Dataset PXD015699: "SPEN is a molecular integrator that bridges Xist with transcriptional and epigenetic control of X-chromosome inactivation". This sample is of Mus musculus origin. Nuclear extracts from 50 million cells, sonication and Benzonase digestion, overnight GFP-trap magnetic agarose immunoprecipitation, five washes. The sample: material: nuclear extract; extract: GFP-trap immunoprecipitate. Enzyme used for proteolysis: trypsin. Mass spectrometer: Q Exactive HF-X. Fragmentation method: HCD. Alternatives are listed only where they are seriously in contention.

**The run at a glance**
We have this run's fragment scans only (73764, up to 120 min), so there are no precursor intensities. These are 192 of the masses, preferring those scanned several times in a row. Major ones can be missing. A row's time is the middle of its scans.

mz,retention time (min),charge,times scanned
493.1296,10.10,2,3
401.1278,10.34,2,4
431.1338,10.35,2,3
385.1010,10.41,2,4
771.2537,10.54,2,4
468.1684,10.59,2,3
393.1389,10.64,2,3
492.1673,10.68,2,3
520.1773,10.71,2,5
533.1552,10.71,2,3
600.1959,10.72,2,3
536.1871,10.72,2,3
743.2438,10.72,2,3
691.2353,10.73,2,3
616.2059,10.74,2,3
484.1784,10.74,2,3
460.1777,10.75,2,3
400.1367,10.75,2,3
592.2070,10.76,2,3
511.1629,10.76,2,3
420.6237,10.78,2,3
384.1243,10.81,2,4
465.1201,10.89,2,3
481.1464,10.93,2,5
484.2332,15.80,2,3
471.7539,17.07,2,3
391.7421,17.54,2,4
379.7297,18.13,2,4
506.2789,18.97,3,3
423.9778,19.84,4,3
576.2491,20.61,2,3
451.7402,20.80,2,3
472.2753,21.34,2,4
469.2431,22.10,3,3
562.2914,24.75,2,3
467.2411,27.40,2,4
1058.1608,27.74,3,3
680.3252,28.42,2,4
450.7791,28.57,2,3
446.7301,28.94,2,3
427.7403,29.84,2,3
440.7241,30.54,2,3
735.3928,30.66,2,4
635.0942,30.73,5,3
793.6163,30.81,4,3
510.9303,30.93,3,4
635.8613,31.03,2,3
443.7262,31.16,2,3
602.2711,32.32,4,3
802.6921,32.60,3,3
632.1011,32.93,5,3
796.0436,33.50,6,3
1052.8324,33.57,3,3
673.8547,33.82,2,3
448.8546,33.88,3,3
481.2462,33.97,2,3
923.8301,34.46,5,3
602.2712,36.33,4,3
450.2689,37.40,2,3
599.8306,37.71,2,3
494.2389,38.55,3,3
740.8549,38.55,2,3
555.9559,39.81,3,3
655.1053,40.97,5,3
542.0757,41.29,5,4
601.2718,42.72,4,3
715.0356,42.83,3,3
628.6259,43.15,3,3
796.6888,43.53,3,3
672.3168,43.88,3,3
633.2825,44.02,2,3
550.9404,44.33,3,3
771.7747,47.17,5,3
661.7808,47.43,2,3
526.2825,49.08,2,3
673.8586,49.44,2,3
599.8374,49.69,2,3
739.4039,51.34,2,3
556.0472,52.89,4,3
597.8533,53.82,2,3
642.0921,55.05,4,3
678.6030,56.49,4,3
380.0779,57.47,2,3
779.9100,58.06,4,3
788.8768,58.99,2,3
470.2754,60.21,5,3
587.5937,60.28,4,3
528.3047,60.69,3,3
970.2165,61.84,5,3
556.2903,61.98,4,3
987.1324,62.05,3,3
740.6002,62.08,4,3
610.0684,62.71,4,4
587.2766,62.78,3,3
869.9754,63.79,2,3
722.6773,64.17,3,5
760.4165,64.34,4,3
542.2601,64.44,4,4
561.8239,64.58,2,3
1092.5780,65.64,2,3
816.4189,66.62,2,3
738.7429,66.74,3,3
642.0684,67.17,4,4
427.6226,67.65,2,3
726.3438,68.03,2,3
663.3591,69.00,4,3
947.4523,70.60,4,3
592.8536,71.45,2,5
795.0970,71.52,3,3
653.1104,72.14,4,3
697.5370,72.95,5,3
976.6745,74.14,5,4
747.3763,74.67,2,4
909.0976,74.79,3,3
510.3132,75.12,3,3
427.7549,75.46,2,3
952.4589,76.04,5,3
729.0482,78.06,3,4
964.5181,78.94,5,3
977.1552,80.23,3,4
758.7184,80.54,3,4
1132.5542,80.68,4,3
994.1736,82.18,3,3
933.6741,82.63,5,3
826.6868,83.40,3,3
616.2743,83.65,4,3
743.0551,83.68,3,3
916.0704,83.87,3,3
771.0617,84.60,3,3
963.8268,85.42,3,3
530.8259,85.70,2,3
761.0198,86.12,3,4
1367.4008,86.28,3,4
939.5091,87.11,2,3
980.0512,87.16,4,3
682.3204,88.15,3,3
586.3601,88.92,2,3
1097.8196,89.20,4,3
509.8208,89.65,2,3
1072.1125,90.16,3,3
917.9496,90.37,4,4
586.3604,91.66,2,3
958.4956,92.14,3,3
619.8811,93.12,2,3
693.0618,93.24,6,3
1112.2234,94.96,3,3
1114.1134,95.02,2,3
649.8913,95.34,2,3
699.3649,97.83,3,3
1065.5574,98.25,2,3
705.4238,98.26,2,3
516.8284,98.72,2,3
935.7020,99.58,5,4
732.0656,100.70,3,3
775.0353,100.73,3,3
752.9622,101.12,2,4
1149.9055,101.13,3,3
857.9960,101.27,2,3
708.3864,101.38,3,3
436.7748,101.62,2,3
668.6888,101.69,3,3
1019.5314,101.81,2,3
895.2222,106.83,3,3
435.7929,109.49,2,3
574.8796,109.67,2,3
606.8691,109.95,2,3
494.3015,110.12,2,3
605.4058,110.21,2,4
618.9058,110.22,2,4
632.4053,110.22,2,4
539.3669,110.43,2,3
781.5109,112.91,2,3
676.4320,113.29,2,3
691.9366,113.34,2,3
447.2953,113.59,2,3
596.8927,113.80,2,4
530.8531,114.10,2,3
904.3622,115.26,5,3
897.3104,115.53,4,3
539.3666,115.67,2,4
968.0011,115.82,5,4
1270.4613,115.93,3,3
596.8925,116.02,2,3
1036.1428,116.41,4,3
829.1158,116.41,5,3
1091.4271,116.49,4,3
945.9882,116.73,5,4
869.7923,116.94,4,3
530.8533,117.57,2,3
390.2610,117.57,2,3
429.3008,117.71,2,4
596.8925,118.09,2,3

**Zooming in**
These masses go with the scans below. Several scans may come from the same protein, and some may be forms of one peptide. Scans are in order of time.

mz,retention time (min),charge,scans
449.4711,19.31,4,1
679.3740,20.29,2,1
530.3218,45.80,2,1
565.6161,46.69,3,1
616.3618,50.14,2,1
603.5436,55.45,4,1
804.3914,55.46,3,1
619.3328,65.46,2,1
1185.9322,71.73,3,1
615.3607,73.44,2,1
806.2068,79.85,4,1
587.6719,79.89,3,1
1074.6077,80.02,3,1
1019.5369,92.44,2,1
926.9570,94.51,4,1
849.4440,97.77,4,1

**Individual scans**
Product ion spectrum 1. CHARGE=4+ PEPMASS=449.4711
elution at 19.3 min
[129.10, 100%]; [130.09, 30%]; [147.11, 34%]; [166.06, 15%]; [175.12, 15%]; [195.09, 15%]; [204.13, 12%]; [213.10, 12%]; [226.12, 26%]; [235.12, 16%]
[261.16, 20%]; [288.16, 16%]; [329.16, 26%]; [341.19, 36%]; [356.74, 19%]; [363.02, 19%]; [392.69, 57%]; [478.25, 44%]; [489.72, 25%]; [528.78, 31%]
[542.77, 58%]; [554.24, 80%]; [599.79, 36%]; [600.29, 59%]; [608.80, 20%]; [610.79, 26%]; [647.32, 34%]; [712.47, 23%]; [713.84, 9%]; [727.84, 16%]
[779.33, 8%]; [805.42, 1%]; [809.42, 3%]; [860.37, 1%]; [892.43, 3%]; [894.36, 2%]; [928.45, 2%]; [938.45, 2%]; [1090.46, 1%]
Call: GRDYRDNTELPHHGK, almost certain
Ion assignments: 147.11 is y1, 204.13 is y2, 341.19 is y3, 478.25 is y4, 288.16 is y5^2+, 329.16 is b3, 489.72 is b8^2+, 554.24 is b9^2+, 610.79 is b10^2+, 727.84 is b12^2+, 129.10 is y1-18, 130.09 is y1-17, 860.37 is b7-17, 1090.46 is b9-17

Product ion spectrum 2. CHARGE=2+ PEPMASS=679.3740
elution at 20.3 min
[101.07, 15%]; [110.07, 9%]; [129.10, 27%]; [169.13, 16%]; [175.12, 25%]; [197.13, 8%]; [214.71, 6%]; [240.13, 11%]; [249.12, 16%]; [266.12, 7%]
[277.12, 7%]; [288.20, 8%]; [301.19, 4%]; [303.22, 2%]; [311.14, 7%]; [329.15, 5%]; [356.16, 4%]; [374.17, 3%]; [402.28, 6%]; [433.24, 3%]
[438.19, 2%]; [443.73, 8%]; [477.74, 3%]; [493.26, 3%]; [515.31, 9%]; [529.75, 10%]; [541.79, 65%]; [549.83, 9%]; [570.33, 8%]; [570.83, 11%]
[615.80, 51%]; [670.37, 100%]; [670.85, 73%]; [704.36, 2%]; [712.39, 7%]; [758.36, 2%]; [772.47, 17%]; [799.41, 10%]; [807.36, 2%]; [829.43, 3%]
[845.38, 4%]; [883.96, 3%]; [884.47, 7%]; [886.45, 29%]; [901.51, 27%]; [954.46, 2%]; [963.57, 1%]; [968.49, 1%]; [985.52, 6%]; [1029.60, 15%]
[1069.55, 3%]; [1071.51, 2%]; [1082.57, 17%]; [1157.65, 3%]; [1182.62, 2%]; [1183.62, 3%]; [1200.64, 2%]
Call: EAQKELQEKVR, almost certain
Ion assignments: 175.12 is y1, 402.28 is y3, 772.47 is y6, 901.51 is y7, 1029.60 is y8, 515.31 is y8^2+, 329.15 is b3, 1183.62 is b10, 570.33 is y9-18^2+, 570.83 is y9-17^2+, 311.14 is b3-18, 670.37 is precursor-18^2+, 101.07 is imm Q

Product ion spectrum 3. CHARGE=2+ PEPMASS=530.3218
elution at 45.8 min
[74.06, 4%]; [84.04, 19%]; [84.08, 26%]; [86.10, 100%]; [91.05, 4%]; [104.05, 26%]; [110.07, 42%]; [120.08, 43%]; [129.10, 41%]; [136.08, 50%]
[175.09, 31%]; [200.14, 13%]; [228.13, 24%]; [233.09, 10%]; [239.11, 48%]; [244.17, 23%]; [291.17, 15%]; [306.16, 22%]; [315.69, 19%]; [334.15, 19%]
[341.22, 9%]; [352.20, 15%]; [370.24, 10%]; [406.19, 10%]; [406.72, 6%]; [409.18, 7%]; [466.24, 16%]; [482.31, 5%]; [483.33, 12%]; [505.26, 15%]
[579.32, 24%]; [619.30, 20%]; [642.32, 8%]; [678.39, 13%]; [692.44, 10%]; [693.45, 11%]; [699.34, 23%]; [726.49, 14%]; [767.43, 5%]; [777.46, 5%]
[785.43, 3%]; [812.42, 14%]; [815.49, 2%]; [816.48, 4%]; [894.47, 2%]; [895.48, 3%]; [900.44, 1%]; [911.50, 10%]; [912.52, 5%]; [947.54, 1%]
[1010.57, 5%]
Call: none found

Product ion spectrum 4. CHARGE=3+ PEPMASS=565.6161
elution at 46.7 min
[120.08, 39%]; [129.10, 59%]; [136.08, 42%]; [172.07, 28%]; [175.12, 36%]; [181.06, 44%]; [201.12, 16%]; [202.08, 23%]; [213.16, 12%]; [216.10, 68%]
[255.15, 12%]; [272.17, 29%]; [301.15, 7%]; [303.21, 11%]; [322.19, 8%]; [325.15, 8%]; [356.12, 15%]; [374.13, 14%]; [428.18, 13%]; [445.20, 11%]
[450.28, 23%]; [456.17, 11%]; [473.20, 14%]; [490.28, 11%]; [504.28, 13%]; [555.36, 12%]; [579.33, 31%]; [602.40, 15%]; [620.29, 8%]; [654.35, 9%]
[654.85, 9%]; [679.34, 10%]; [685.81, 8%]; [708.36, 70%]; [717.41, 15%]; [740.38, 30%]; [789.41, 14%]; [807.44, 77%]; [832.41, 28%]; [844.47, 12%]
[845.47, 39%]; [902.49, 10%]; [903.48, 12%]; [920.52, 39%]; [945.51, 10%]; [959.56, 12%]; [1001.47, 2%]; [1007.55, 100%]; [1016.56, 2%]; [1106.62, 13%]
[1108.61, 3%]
Call: SQGDSNVSLVEEFRK, almost certain
Ion assignments: 303.21 is y2, 450.28 is y3, 579.33 is y4, 708.36 is y5, 807.44 is y6, 920.52 is y7, 1007.55 is y8, 504.28 is y8^2+, 1106.62 is y9, 654.35 is y11^2+, 740.38 is y13^2+, 216.10 is b2, 129.10 is y1-18, 903.48 is y7-17, 201.12 is internal-SL, 202.08 is internal-SN, 213.16 is internal-LV, 301.15 is internal-SNV, 374.13 is internal-GDSN, 120.08 is imm F, 654.85 is y11^2+ 13C

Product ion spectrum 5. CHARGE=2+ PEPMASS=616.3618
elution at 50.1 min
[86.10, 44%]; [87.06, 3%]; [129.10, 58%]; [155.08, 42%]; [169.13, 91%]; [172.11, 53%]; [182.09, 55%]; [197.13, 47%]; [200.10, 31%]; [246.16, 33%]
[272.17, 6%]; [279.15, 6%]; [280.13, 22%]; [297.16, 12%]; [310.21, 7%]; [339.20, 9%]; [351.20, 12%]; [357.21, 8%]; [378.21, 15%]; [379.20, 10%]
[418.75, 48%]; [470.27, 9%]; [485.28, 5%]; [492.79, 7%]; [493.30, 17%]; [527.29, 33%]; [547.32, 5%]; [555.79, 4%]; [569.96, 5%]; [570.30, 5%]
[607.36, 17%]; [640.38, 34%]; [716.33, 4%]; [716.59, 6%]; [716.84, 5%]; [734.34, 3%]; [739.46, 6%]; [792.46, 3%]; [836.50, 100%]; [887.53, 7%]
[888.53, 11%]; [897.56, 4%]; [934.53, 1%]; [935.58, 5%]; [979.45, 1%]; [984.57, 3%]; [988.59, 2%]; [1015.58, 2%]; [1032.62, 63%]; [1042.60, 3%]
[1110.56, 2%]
Call: QAPVPVLGPTPR, almost certain
Ion assignments: 272.17 is y2, 470.27 is y4, 527.29 is y5, 640.38 is y6, 836.50 is y8, 418.75 is y8^2+, 1032.62 is y10, 200.10 is b2, 297.16 is b3, 182.09 is b2-18, 279.15 is b3-18, 280.13 is b3-17, 378.21 is b4-18, 379.20 is b4-17, 172.11 is a2, 607.36 is precursor-18^2+, 155.08 is internal-GP, 169.13 is internal-PV-28, 197.13 is internal-PV, 310.21 is internal-PVL, 86.10 is imm L/I

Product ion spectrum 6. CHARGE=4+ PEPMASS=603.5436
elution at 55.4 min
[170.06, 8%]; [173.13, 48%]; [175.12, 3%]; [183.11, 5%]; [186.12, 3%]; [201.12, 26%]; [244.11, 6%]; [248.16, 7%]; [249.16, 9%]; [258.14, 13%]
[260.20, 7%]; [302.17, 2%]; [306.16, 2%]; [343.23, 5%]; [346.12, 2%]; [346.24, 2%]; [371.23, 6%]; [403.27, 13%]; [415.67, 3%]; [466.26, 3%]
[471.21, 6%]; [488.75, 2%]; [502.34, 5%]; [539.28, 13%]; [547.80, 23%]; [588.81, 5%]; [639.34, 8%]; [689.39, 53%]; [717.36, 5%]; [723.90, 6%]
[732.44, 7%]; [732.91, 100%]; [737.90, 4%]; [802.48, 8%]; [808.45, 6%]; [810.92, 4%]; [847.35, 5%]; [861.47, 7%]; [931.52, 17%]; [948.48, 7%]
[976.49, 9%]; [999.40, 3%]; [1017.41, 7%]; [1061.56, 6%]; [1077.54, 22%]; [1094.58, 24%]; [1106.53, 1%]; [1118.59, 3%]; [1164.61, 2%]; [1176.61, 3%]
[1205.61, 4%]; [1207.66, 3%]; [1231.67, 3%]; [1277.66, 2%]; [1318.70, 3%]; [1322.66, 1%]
Call: WFHFNDSTVTVTDEETVGKAK, almost certain
Ion assignments: 346.24 is y3, 403.27 is y4, 502.34 is y5, 861.47 is y8, 976.49 is y9, 488.75 is y9^2+, 1077.54 is y10, 539.28 is y10^2+, 1176.61 is y11, 588.81 is y11^2+, 1277.66 is y12, 639.34 is y12^2+, 471.21 is b3, 847.35 is b6, 201.12 is y2-17, 415.67 is b6-17^2+, 1017.41 is b8-18, 306.16 is a2, 258.14 is internal-TVG, 346.12 is internal-TDE

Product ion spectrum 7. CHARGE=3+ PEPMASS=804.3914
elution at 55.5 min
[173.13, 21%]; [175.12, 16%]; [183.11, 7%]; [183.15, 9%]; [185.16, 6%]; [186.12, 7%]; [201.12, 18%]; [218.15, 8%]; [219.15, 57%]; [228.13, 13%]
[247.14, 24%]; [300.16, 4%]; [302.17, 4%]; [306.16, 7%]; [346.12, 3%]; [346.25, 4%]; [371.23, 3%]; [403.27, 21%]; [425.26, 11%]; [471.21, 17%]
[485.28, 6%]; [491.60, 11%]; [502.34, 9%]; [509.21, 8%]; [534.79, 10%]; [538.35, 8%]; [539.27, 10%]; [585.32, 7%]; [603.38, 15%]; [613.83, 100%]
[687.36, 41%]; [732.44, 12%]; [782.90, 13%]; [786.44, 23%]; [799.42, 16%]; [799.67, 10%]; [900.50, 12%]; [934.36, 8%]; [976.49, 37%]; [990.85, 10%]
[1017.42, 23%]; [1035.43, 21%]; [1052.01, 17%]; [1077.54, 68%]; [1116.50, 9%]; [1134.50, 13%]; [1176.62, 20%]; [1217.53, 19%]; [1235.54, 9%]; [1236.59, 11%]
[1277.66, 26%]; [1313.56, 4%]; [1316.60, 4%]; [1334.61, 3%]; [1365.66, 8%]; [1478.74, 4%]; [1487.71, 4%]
The same neutral mass as scan 6, in a different charge state and at about the same time. The peaks in common include that scan's y3, y4, y5, y9, y10, y10^2+, y11 and y12.
Call: WFHFNDSTVTVTDEETVGKAK, almost certain
Ion assignments: 218.15 is y2, 346.25 is y3, 403.27 is y4, 502.34 is y5, 603.38 is y6, 976.49 is y9, 1077.54 is y10, 539.27 is y10^2+, 1176.62 is y11, 1277.66 is y12, 782.90 is y15^2+, 471.21 is b3, 1035.43 is b8, 1134.50 is b9, 1235.54 is b10, 1334.61 is b11, 201.12 is y2-17, 1017.42 is b8-18, 509.21 is b8-18^2+, 1116.50 is b9-18, 1217.53 is b10-18, 1316.60 is b11-18, 306.16 is a2, 186.12 is internal-GK, 302.17 is internal-TVT, 346.12 is internal-TDE

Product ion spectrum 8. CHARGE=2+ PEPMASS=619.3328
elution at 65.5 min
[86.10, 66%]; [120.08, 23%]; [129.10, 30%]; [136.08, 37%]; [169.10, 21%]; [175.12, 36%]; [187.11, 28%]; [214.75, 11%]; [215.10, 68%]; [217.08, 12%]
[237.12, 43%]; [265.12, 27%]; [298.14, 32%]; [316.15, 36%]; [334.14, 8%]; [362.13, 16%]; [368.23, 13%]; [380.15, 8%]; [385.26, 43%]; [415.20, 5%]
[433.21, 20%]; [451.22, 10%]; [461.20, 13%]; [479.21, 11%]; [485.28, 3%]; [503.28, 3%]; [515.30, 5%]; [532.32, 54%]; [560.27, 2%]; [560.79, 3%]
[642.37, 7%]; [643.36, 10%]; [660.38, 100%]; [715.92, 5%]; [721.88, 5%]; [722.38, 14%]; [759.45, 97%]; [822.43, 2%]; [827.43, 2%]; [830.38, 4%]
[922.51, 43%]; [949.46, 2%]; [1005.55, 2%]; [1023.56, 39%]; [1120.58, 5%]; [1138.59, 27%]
Call: VDTYVQFPLR, almost certain
Ion assignments: 175.12 is y1, 385.26 is y3, 532.32 is y4, 660.38 is y5, 759.45 is y6, 922.51 is y7, 1023.56 is y8, 1138.59 is y9, 215.10 is b2, 316.15 is b3, 479.21 is b4, 368.23 is y3-17, 515.30 is y4-17, 643.36 is y5-17, 1005.55 is y8-18, 503.28 is y8-18^2+, 1120.58 is y9-18, 560.79 is y9-18^2+, 298.14 is b3-18, 461.20 is b4-18, 560.27 is b5-18, 187.11 is a2, 451.22 is a4, 217.08 is internal-DT, 237.12 is internal-TY-28, 265.12 is internal-TY, 362.13 is internal-DTY-18, 380.15 is internal-DTY, 86.10 is imm L/I, 120.08 is imm F, 136.08 is imm Y

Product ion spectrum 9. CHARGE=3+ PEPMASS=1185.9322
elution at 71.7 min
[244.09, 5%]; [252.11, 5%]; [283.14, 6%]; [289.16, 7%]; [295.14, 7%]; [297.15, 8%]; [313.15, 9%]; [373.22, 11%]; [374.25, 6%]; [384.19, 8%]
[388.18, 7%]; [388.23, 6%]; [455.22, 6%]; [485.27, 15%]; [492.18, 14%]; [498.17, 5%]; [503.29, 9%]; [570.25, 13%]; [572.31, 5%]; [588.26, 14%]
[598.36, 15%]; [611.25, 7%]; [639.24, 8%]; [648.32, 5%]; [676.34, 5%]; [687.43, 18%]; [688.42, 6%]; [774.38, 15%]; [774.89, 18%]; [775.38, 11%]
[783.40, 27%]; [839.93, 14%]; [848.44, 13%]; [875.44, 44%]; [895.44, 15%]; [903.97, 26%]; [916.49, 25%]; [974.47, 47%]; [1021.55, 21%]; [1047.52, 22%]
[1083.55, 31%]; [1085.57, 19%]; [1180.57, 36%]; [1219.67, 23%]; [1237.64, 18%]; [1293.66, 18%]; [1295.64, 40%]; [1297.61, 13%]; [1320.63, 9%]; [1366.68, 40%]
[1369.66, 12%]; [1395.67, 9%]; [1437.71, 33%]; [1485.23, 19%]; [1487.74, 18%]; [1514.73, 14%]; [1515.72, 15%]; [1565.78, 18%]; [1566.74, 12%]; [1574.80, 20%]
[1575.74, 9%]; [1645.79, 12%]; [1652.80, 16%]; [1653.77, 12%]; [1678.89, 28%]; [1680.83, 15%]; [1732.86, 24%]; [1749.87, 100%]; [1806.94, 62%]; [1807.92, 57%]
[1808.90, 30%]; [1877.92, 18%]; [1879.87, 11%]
Call: TPSSSQPERLPIGNTIQPSQAATFMNDAIEKAR, highly likely
Ion assignments: 374.25 is y3, 503.29 is y4, 687.43 is y6, 916.49 is y8, 1047.52 is y9, 1295.64 is y11, 648.32 is y11^2+, 1366.68 is y12, 1437.71 is y13, 1652.80 is y15, 1749.87 is y16, 875.44 is y16^2+, 1877.92 is y17, 588.26 is b6, 1083.55 is b10, 1293.66 is b12, 1565.78 is b15, 783.40 is b15^2+, 1678.89 is b16, 839.93 is b16^2+, 1806.94 is b17, 903.97 is b17^2+, 1320.63 is b25^2+, 598.36 is y5-18, 1732.86 is y16-17, 570.25 is b6-18, 774.38 is b15-18^2+, 774.89 is b15-17^2+, 895.44 is b17-17^2+, 295.14 is internal-SQP-18, 313.15 is internal-SQP, 384.19 is internal-PSQA, 455.22 is internal-PSQAA

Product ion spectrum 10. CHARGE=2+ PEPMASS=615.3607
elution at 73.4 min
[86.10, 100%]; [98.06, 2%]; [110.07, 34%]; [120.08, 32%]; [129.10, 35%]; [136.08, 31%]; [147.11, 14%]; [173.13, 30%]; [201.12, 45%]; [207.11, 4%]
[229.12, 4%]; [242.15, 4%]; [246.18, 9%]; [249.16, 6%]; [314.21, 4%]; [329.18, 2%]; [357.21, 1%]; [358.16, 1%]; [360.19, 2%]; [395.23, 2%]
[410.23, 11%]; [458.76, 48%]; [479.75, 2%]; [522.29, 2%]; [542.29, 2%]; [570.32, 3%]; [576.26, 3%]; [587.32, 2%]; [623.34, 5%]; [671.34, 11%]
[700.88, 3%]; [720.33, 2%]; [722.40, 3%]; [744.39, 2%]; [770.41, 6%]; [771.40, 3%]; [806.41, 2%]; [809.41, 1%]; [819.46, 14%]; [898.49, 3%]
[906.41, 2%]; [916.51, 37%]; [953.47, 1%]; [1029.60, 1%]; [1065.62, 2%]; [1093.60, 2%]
Call: SLIPPVTFEVK, almost certain
Ion assignments: 147.11 is y1, 246.18 is y2, 522.29 is y4, 623.34 is y5, 722.40 is y6, 819.46 is y7, 410.23 is y7^2+, 916.51 is y8, 458.76 is y8^2+, 1029.60 is y9, 201.12 is b2, 314.21 is b3, 129.10 is y1-18, 357.21 is y3-18, 173.13 is a2, 229.12 is internal-EV, 395.23 is internal-PPVT, 542.29 is internal-PPVTF, 671.34 is internal-PPVTFE, 86.10 is imm L/I, 120.08 is imm F

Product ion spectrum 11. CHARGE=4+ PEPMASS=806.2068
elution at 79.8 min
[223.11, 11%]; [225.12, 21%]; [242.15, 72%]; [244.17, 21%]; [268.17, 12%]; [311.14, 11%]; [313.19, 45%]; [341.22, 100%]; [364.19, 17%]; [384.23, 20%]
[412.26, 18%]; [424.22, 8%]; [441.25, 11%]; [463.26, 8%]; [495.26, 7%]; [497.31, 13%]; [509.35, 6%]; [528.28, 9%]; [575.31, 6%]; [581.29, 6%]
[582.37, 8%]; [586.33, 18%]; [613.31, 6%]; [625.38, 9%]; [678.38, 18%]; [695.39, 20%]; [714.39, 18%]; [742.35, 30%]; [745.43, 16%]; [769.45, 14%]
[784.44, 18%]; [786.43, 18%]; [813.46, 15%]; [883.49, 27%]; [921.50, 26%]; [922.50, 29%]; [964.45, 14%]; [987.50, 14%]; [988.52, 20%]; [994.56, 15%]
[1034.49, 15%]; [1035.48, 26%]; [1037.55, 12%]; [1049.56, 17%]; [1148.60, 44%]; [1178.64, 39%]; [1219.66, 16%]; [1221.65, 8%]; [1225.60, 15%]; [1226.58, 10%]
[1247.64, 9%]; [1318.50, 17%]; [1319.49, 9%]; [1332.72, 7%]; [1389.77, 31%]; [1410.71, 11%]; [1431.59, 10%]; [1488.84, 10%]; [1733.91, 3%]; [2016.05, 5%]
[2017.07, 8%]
Call: IQAQLALKPGLIGNANMVGLANLHAMGIAPPK, almost certain
Ion assignments: 244.17 is y2, 341.22 is y3, 412.26 is y4, 784.44 is y8, 921.50 is y9, 1219.66 is y12, 1389.77 is y14, 695.39 is y14^2+, 1488.84 is y15, 1733.91 is y17, 988.52 is y20^2+, 1178.64 is y24^2+, 242.15 is b2, 313.19 is b3, 441.25 is b4, 813.46 is b24^3+, 225.12 is b2-17, 424.22 is b4-17, 268.17 is internal-PGL, 384.23 is internal-AQLA, 922.50 is y9 13C

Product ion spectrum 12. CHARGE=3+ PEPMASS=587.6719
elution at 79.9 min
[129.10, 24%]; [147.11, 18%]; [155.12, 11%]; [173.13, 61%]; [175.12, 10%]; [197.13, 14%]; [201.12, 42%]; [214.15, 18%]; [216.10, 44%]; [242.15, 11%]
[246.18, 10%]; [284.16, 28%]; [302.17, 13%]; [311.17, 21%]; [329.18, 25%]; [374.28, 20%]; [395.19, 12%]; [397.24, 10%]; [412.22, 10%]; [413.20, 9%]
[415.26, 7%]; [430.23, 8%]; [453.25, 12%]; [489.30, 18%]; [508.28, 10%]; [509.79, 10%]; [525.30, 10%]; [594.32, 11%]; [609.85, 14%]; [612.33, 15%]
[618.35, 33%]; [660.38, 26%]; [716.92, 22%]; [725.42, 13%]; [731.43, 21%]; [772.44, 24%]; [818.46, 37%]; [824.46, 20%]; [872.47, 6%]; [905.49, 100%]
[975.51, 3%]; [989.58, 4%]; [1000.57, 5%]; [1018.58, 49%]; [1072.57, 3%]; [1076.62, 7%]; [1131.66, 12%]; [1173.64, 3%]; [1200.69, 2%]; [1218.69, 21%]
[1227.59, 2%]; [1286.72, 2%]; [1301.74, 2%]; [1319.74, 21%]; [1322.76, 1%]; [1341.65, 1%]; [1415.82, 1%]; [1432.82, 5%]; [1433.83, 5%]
Call: LSQLTSLLSSIEDKVK, almost certain
Ion assignments: 147.11 is y1, 246.18 is y2, 374.28 is y3, 489.30 is y4, 618.35 is y5, 731.43 is y6, 818.46 is y7, 905.49 is y8, 453.25 is y8^2+, 1018.58 is y9, 509.79 is y9^2+, 1131.66 is y10, 1218.69 is y11, 609.85 is y11^2+, 1319.74 is y12, 660.38 is y12^2+, 1432.82 is y13, 716.92 is y13^2+, 824.46 is y15^2+, 201.12 is b2, 329.18 is b3, 129.10 is y1-18, 1000.57 is y9-18, 1200.69 is y11-18, 1301.74 is y12-18, 772.44 is y14-17^2+, 311.17 is b3-18, 525.30 is b5-18, 612.33 is b6-18, 725.42 is b7-18, 173.13 is a2, 214.15 is internal-QL-28, 216.10 is internal-SQ, 242.15 is internal-QL, 284.16 is internal-LTS-18, 302.17 is internal-LTS, 415.26 is internal-LTSL, 430.23 is internal-SQLT, 1433.83 is y13 13C

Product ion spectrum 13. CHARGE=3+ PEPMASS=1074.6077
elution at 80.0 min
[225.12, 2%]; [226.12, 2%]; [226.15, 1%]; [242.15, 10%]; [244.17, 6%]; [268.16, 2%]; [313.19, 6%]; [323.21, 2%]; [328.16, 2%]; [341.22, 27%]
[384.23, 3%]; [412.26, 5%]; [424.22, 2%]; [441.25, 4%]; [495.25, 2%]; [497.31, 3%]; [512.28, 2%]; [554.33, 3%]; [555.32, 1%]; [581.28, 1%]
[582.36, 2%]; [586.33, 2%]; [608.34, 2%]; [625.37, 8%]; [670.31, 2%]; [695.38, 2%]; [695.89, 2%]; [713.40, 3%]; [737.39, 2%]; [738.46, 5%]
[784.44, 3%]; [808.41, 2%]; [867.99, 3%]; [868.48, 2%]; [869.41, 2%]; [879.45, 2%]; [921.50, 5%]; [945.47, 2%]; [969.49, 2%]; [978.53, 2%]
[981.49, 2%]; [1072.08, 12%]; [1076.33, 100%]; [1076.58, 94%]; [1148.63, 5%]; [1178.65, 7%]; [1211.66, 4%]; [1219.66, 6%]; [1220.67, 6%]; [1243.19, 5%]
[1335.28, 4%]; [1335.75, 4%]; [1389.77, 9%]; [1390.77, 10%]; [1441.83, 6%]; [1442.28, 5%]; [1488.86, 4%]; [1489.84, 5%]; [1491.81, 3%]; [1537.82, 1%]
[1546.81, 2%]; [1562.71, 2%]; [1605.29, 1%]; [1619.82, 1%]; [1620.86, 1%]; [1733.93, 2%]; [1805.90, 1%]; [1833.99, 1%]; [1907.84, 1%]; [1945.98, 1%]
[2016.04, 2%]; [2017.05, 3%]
The same neutral mass as scan 11, at another charge and at about the same time. The peaks in common include scan 11's y8, y9, y12, y14, y14^2+, y15, y17 and y24^2+.
Call: IQAQLALKPGLIGNANMVGLANLHAMGIAPPK, almost certain
Ion assignments: 244.17 is y2, 341.22 is y3, 412.26 is y4, 582.36 is y6, 713.40 is y7, 784.44 is y8, 921.50 is y9, 1148.63 is y11, 1219.66 is y12, 1389.77 is y14, 695.38 is y14^2+, 1488.86 is y15, 1733.93 is y17, 1178.65 is y24^2+, 242.15 is b2, 313.19 is b3, 441.25 is b4, 554.33 is b5, 625.37 is b6, 738.46 is b7, 1489.84 is b30^2+, 226.15 is y2-18, 323.21 is y3-18, 225.12 is b2-17, 424.22 is b4-17, 608.34 is b6-17, 268.16 is internal-PGL, 328.16 is internal-QAQ, 384.23 is internal-AQLA, 1390.77 is y14 13C

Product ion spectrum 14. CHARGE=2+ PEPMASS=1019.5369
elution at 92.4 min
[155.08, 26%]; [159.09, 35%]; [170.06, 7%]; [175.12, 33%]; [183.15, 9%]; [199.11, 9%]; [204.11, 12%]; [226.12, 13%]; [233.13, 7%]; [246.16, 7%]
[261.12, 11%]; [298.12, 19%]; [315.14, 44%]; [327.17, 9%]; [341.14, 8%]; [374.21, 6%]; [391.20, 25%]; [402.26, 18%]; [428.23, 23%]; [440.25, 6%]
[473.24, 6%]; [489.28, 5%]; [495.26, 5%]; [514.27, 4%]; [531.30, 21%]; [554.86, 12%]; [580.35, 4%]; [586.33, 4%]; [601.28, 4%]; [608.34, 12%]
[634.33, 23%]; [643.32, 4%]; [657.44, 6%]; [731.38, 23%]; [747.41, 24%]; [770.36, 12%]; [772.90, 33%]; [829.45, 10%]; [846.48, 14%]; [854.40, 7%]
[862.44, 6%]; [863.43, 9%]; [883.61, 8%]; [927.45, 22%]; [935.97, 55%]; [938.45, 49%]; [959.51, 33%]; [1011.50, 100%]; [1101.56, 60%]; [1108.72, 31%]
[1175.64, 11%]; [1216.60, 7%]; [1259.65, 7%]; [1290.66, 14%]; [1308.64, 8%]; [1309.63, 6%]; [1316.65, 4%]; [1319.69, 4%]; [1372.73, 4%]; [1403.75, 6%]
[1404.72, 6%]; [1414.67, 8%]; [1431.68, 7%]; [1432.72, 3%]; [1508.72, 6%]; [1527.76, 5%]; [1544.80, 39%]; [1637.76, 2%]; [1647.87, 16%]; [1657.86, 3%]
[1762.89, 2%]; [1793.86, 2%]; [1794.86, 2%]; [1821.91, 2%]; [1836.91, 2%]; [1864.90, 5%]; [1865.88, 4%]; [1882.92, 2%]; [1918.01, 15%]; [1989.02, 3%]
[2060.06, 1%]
Call: KFDPFLDLSLDIPSQFR, almost certain
Ion assignments: 175.12 is y1, 634.33 is y5, 747.41 is y6, 862.44 is y7, 1175.64 is y10, 1290.66 is y11, 1403.75 is y12, 1647.87 is y14, 1762.89 is y15, 391.20 is b3, 863.43 is b7, 731.38 is b6-17, 473.24 is internal-DPFL, 586.33 is internal-PFLDL

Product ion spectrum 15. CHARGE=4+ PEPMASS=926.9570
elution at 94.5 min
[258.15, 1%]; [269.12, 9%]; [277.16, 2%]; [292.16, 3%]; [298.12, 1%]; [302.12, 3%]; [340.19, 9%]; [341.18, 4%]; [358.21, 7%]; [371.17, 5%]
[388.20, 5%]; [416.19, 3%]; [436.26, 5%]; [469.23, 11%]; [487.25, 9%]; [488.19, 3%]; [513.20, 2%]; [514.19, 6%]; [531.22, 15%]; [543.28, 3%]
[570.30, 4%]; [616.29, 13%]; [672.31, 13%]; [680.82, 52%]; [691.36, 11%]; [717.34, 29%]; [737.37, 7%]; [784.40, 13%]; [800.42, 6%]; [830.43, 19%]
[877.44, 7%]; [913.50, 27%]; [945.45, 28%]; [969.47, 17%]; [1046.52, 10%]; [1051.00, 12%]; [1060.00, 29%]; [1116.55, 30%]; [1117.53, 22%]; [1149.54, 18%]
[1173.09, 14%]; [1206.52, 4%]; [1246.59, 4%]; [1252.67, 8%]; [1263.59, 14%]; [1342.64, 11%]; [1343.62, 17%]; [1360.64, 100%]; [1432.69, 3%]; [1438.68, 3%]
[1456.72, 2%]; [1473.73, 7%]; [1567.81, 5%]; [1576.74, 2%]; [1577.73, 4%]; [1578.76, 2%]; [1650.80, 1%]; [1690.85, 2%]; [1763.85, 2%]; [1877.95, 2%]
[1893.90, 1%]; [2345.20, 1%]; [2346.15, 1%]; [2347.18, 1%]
Call: KELKEGDIPEIEWWDSYIIPNGFDLTEENPK, almost certain
Ion assignments: 358.21 is y3, 487.25 is y4, 616.29 is y5, 717.34 is y6, 830.43 is y7, 945.45 is y8, 1149.54 is y10, 1263.59 is y11, 1360.64 is y12, 680.82 is y12^2+, 1473.73 is y13, 737.37 is y13^2+, 258.15 is b2, 800.42 is b7, 913.50 is b8, 570.30 is b10^2+, 1252.67 is b11, 691.36 is b12^2+, 1567.81 is b13, 784.40 is b13^2+, 877.44 is b14^2+, 1060.00 is b17^2+, 1116.55 is b18^2+, 1173.09 is b19^2+, 341.18 is y3-17, 1342.64 is y12-18, 1343.62 is y12-17, 672.31 is y12-17^2+, 969.47 is b16-18^2+, 1051.00 is b17-18^2+, 269.12 is internal-PNG, 277.16 is internal-YI, 340.19 is internal-IPE, 416.19 is internal-PNGF, 469.23 is internal-PEIE, 531.22 is internal-PNGFD

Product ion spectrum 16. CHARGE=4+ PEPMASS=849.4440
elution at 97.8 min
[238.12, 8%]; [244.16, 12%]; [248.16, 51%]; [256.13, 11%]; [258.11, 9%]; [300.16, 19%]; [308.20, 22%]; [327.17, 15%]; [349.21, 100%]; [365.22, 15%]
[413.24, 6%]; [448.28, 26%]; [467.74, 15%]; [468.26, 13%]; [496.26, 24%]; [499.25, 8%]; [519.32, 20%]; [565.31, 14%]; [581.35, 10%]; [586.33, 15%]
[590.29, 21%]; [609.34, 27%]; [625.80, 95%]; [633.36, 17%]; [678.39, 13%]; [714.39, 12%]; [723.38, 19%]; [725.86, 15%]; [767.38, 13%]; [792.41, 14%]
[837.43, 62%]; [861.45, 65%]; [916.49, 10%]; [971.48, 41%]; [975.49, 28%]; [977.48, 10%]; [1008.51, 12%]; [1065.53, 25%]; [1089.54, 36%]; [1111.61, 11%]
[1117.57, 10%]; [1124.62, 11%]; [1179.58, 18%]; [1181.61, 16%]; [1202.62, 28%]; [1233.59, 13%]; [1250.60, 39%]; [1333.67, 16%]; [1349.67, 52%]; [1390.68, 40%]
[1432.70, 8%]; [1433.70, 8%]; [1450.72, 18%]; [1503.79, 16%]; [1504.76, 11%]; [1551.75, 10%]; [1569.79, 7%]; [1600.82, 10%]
Call: VEALLQEDLLLTKPEMFENPLYGSVSSFPK, about even
Ion assignments: 244.16 is y2, 565.31 is y5, 971.48 is y9, 1181.61 is y11, 300.16 is b3, 413.24 is b4, 1124.62 is b10, 1450.72 is b26-17^2+

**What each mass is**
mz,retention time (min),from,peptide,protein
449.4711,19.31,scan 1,GRDYRDNTELPHHGK,Inpp5d
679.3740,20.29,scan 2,EAQKELQEKVR,Prpf3
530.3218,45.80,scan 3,not assigned,-
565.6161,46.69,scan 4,SQGDSNVSLVEEFRK,Usp3
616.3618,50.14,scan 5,QAPVPVLGPTPR,Inpp5d
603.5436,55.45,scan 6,WFHFNDSTVTVTDEETVGKAK,Usp3
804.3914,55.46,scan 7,WFHFNDSTVTVTDEETVGKAK,Usp3
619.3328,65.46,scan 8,VDTYVQFPLR,Usp3
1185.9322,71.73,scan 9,TPSSSQPERLPIGNTIQPSQAATFMNDAIEKAR,Prpf3
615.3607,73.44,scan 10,SLIPPVTFEVK,Inpp5d
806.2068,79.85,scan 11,IQAQLALKPGLIGNANMVGLANLHAMGIAPPK,Prpf3
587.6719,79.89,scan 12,LSQLTSLLSSIEDKVK,Inpp5d
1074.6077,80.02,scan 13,IQAQLALKPGLIGNANMVGLANLHAMGIAPPK,Prpf3
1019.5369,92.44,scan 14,KFDPFLDLSLDIPSQFR,Usp3
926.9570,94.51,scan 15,KELKEGDIPEIEWWDSYIIPNGFDLTEENPK,Prpf3
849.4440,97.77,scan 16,VEALLQEDLLLTKPEMFENPLYGSVSSFPK (uncertain),"Inpp5d, if the peptide is right"

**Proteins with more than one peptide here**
- Scans 1, 5, 10 and 12: 4 peptides of Phosphatidylinositol 3,4,5-trisphosphate 5-phosphatase 1 (Inpp5d, Q9ES52). These scans cover residues 268-283, 297-307, 1076-1087 and 1163-1177 of its 1191 residues. Scan 16 may belong here too.
- Scans 2, 9, 11, 13 and 15: 4 peptides of U4/U6 small nuclear ribonucleoprotein Prp3 (Prpf3, Q922U1). These scans cover residues 172-204, 213-244, 377-407 and 455-465 of its 683 residues.
- Scans 4, 6, 7, 8 and 14: 4 peptides of Ubiquitin carboxyl-terminal hydrolase 3 (Usp3, Q91W36). These scans cover residues 210-224, 333-349, 424-433 and 482-502 of its 520 residues.